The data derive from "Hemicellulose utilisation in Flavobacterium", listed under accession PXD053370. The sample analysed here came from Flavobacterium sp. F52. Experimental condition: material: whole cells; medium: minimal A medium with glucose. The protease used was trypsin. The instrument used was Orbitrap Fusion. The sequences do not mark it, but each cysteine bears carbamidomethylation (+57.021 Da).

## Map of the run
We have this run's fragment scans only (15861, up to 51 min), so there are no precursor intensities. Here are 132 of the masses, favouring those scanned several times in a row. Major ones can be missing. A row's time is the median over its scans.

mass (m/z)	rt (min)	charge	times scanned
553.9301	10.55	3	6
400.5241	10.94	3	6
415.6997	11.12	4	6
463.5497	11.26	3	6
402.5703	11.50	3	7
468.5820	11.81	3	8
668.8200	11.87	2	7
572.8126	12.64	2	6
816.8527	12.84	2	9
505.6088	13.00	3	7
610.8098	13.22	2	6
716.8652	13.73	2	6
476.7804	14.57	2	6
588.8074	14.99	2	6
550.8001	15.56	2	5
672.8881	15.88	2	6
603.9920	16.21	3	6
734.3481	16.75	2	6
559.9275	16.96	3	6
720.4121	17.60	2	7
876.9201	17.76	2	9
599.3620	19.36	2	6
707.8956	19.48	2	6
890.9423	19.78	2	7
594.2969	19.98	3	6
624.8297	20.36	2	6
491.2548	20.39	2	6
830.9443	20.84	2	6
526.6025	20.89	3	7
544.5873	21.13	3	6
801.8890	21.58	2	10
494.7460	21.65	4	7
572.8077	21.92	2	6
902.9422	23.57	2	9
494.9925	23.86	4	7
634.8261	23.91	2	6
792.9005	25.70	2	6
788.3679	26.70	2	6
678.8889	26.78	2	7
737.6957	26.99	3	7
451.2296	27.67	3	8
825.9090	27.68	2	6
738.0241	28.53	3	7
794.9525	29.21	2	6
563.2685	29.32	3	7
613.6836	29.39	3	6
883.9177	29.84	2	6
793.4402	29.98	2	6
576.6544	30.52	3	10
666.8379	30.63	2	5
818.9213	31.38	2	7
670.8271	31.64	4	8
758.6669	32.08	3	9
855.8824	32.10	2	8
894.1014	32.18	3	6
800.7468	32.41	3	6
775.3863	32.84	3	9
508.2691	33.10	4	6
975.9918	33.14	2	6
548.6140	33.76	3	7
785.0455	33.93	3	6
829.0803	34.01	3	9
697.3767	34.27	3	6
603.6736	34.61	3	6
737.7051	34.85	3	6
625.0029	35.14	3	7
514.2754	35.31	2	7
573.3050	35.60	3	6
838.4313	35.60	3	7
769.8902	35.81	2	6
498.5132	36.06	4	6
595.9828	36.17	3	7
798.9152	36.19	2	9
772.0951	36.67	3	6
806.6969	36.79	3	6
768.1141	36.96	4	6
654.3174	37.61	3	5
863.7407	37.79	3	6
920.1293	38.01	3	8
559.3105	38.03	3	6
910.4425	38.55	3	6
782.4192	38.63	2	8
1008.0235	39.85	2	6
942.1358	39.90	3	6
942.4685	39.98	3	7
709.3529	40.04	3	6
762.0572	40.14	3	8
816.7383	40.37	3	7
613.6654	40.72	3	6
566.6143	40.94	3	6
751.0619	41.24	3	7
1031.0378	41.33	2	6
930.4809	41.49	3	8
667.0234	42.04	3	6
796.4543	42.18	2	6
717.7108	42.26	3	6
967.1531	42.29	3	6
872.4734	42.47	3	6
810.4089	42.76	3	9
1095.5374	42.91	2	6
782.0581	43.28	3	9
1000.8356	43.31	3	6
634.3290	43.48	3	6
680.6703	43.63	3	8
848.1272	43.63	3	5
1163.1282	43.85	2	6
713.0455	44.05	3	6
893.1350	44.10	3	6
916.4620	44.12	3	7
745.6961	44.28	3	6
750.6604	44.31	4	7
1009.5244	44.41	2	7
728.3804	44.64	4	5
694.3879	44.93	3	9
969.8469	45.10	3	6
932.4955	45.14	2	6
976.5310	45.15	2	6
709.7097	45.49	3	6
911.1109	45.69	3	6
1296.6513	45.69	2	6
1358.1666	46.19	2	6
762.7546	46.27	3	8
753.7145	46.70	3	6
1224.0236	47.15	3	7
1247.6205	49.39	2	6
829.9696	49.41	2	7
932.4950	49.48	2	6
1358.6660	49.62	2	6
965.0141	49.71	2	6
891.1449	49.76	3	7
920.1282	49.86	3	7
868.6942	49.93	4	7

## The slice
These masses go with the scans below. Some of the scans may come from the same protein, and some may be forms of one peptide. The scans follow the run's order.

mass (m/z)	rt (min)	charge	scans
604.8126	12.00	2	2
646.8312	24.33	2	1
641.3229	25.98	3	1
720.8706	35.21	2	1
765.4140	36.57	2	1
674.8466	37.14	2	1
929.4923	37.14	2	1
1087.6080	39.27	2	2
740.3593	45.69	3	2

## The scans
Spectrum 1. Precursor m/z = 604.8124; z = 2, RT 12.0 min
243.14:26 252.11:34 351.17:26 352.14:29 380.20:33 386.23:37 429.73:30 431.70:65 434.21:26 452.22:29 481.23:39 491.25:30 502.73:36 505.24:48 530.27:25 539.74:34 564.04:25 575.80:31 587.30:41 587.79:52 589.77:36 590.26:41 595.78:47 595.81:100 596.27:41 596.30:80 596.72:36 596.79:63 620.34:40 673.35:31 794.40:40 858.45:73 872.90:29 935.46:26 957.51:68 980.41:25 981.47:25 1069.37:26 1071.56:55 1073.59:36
Fragment annotation: 620.34 is y5, 858.45 is y7, 429.73 is y7++, 957.51 is y8, 1071.56 is y9, 351.17 is b3, 452.22 is b4, 431.70 is b7++, 481.23 is b8++, 434.21 is b4-H2O, 595.81 is p-H2O++, 596.30 is p-NH3++
Interpretation: HNVTHLCVTK (0.99)
Source protein: Putative signal-transduction protein containing cAMP-binding and CBS domain-containing protein (NU08_2237, A0A444VYF7, Flavobacterium anhuiense)

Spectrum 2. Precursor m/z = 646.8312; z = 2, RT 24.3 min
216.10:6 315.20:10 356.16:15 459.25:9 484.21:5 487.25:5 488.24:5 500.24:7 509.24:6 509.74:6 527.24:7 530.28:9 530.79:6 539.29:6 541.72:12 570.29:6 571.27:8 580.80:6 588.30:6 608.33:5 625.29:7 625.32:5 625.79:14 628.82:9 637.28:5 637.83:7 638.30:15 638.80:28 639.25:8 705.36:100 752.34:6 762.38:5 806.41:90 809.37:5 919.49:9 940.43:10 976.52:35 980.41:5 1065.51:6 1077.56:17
Fragment annotation: 705.36 is y6, 806.41 is y7, 919.49 is y8, 976.52 is y9, 1077.56 is y10, 539.29 is y10++, 216.10 is b2, 487.25 is b5, 588.30 is b6, 530.28 is y10-H2O++, 580.80 is y11-H2O++, 356.16 is b4-H2O, 570.29 is b6-H2O, 571.27 is b6-NH3, 637.83 is p-H2O++
Interpretation: NTTGITPSAFQR (0.90)
Source protein: DNA-binding transcriptional regulator AraC (BB050_00327, A0AAC9GGP3, Flavobacterium anhuiense)

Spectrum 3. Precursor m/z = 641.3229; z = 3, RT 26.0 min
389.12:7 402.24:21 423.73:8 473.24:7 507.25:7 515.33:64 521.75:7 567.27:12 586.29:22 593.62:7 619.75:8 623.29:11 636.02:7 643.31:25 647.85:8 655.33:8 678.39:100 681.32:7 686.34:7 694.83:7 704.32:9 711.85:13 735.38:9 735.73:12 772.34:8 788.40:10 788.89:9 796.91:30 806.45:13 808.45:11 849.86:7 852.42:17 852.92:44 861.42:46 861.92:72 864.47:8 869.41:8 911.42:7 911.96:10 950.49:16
Fragment annotation: 402.24 is y3, 515.33 is y4, 678.39 is y5, 806.45 is y6, 950.49 is y8, 711.85 is y12++, 796.91 is y14++, 861.42 is y15++, 704.32 is b13++, 423.73 is y7-NH3++, 788.40 is y14-NH3++, 852.42 is y15-H2O++, 852.92 is y15-NH3++, 861.92 is y15++ iso1
Interpretation: TVEGLKNDDSGQYINLR (0.99)
Source protein: Putative signal-transduction protein containing cAMP-binding and CBS domain-containing protein (NU08_2237, A0A444VYF7, Flavobacterium anhuiense)

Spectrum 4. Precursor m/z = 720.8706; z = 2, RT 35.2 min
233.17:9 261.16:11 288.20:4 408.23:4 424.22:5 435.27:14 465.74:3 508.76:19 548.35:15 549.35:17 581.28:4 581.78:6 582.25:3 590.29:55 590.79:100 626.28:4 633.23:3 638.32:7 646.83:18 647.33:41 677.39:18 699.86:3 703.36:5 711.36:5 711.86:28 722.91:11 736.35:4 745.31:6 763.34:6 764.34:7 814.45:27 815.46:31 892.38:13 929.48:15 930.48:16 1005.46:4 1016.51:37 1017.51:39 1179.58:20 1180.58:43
Fragment annotation: 288.20 is y2, 435.27 is y3, 548.35 is y4, 677.39 is y5, 814.45 is y6, 929.48 is y7, 1016.51 is y8, 508.76 is y8++, 1179.58 is y9, 590.29 is y9++, 646.83 is y10++, 261.16 is b2, 424.22 is b3, 626.28 is b5, 763.34 is b6, 892.38 is b7, 1005.46 is b8, 581.28 is y9-H2O++, 638.32 is y10-NH3++, 233.17 is a2, 711.36 is p-H2O++, 549.35 is y4 iso1, 581.78 is y9-H2O++ iso1, 590.79 is y9++ iso1, 647.33 is y10++ iso1, 711.86 is p-H2O++ iso1, 764.34 is b6 iso1, 815.46 is y6 iso1, 930.48 is y7 iso1, 1017.51 is y8 iso1, 1180.58 is y9 iso1
Interpretation: FLYSDHEIFLR picked at isotope +1 (0.90)
Source protein: Heat shock protein Hsp90 (NU08_4368, A0A444VSM1, Flavobacterium anhuiense)

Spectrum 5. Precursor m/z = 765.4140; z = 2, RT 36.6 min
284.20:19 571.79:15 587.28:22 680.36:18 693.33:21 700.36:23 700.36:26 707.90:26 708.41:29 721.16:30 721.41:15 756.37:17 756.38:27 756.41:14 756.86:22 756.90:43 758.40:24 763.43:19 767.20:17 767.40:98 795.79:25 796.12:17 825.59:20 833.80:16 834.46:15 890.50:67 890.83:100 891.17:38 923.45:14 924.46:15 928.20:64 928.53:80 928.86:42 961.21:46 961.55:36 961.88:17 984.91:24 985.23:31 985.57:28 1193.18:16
Fragment annotation: 707.90 is y12++, 587.28 is b5, 700.36 is b6, 571.79 is b10++, 756.41 is p-H2O++, 756.90 is p-NH3++, 708.41 is y12++ iso1
Interpretation: DRLSDLIQNSIQK (0.90)
Source protein: Putative signal-transduction protein containing cAMP-binding and CBS domain-containing protein (NU08_2237, A0A444VYF7, Flavobacterium anhuiense)

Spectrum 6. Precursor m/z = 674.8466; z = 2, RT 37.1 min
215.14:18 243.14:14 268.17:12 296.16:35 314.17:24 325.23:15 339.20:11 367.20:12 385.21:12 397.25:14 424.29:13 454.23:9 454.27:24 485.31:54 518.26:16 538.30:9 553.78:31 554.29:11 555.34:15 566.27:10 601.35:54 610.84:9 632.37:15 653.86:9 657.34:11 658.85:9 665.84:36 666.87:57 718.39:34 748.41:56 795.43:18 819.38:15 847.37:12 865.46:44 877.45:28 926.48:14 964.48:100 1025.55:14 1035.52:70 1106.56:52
Fragment annotation: 397.25 is y3, 454.27 is y4, 601.35 is y5, 748.41 is y6, 877.45 is y7, 964.48 is y8, 1035.52 is y9, 518.26 is y9++, 1106.56 is y10, 553.78 is y10++, 243.14 is b2, 314.17 is b3, 385.21 is b4, 296.16 is b3-H2O, 367.20 is b4-H2O, 454.23 is b5-H2O, 215.14 is a2, 665.84 is p-H2O++
Interpretation: ELAASEFFGHLK (0.99)
Source protein: Two component sigma-54 specific Fis family transcriptional regulator (NU08_1636, A0A444W0X8, Flavobacterium anhuiense)

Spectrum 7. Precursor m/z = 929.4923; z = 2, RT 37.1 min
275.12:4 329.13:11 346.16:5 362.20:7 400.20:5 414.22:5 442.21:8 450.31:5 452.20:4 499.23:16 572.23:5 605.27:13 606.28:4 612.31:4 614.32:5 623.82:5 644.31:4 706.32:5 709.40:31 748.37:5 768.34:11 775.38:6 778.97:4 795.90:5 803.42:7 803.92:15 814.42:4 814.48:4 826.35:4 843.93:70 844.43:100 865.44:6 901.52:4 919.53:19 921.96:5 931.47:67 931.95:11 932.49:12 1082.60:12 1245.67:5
Fragment annotation: -
Interpretation: no reliable match
Several fragments fit a peptide of similar m/z: GIPCAIYYPIPLHSQK (2+), giving 362.20 is y3, 499.23 is b5, 709.40 is y6, 919.53 is y8, 1082.60 is y9, 1245.67 is y10

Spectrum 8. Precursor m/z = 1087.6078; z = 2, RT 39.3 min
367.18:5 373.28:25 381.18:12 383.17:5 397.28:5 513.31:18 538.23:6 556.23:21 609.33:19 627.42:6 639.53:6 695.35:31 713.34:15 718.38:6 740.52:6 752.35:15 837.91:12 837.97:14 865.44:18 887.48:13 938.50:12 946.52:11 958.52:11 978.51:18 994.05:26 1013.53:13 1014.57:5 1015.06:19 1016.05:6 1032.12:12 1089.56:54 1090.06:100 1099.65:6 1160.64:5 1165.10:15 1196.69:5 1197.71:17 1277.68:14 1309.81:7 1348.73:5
Fragment annotation: 373.28 is y3, 1196.69 is y12, 1309.81 is y13, 837.97 is y16++, 752.35 is b7, 865.44 is b8, 978.51 is b9, 1014.57 is b20++, 994.05 is y19-NH3++, 397.28 is int(LIVA)
Interpretation: GIISEHDLIVAQASNPGVLIK (0.90)
Source protein: Putative signal-transduction protein containing cAMP-binding and CBS domain-containing protein (NU08_2237, A0A444VYF7, Flavobacterium anhuiense)

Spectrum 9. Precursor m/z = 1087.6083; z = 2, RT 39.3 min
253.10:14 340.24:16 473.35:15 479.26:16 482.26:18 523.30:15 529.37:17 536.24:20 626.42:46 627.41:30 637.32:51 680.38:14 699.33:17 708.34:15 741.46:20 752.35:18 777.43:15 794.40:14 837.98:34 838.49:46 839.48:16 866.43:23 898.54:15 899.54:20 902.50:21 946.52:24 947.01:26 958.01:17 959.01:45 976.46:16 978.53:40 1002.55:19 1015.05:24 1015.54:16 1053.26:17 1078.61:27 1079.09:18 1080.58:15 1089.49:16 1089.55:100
Same precursor as scan 8 and at about the same time. Recurring here: that scan's b7, b9 and y16++.
Fragment annotation: 529.37 is y5, 626.42 is y6, 898.54 is y9, 837.98 is y16++, 902.50 is y17++, 1002.55 is y19++, 637.32 is b6, 752.35 is b7, 978.53 is b9, 958.01 is b19++, 482.26 is b5-H2O, 1078.61 is p-H2O++, 1079.09 is p-NH3++, 479.26 is int(HDLI)
Interpretation: GIISEHDLIVAQASNPGVLIK (0.99)
Source protein: Putative signal-transduction protein containing cAMP-binding and CBS domain-containing protein (NU08_2237, A0A444VYF7, Flavobacterium anhuiense)

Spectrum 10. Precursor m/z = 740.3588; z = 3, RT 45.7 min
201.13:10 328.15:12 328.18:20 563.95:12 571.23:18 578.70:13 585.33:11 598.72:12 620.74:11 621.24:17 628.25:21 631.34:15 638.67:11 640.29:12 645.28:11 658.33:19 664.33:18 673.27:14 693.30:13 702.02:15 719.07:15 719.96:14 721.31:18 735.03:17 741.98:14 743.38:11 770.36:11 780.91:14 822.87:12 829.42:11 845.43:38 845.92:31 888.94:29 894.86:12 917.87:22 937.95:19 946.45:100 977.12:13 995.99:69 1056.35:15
Fragment annotation: 845.43 is y14++, 888.94 is y15++, 946.45 is y16++, 995.99 is y17++, 664.33 is y17+++, 702.02 is y18+++, 328.18 is b3, 937.95 is y16-NH3++, 201.13 is a2
Interpretation: DLVDSPFSHFFVNFSYGLK (0.60)

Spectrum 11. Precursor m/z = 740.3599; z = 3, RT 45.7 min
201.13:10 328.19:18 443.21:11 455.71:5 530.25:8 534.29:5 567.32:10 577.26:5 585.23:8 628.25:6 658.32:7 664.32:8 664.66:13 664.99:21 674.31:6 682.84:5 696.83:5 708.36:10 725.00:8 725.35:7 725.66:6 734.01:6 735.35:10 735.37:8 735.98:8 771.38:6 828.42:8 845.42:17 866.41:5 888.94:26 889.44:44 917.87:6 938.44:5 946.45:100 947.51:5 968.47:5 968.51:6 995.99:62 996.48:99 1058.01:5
Fragment annotation: 567.32 is y5, 828.42 is y7, 845.42 is y14++, 888.94 is y15++, 946.45 is y16++, 995.99 is y17++, 664.32 is y17+++, 328.19 is b3, 443.21 is b4, 530.25 is b5, 201.13 is a2, 664.66 is y17+++ iso1, 664.99 is y17+++ iso2, 889.44 is y15++ iso1, 996.48 is y17++ iso1
Interpretation: DLVDSPFSHFFVNFSYGLK (0.90)

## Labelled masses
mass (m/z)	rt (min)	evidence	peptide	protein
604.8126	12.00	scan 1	HNVTHLCVTK	Putative signal-transduction protein containing cAMP-binding and CBS domain-containing protein (A0A444VYF7)
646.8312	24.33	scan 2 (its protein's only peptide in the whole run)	NTTGITPSAFQR	DNA-binding transcriptional regulator AraC (A0AAC9GGP3) (rests on one peptide)
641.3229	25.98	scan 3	TVEGLKNDDSGQYINLR	Putative signal-transduction protein containing cAMP-binding and CBS domain-containing protein (A0A444VYF7)
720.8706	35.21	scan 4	FLYSDHEIFLR picked at isotope +1	Heat shock protein Hsp90 (A0A444VSM1)
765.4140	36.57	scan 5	DRLSDLIQNSIQK	Putative signal-transduction protein containing cAMP-binding and CBS domain-containing protein (A0A444VYF7)
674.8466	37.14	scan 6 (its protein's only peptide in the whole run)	ELAASEFFGHLK	Two component sigma-54 specific Fis family transcriptional regulator (A0A444W0X8) (rests on one peptide)
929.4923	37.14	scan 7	unknown	-
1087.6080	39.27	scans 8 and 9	GIISEHDLIVAQASNPGVLIK	Putative signal-transduction protein containing cAMP-binding and CBS domain-containing protein (A0A444VYF7)
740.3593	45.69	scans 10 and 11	DLVDSPFSHFFVNFSYGLK	-

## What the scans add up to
- Scans 1, 3, 5, 8 and 9: 4 peptides of Putative signal-transduction protein containing cAMP-binding and CBS domain-containing protein (NU08_2237, A0A444VYF7, Flavobacterium anhuiense). These scans cover residues 260-269, 279-299, 315-327 and 588-604 of its 638 residues.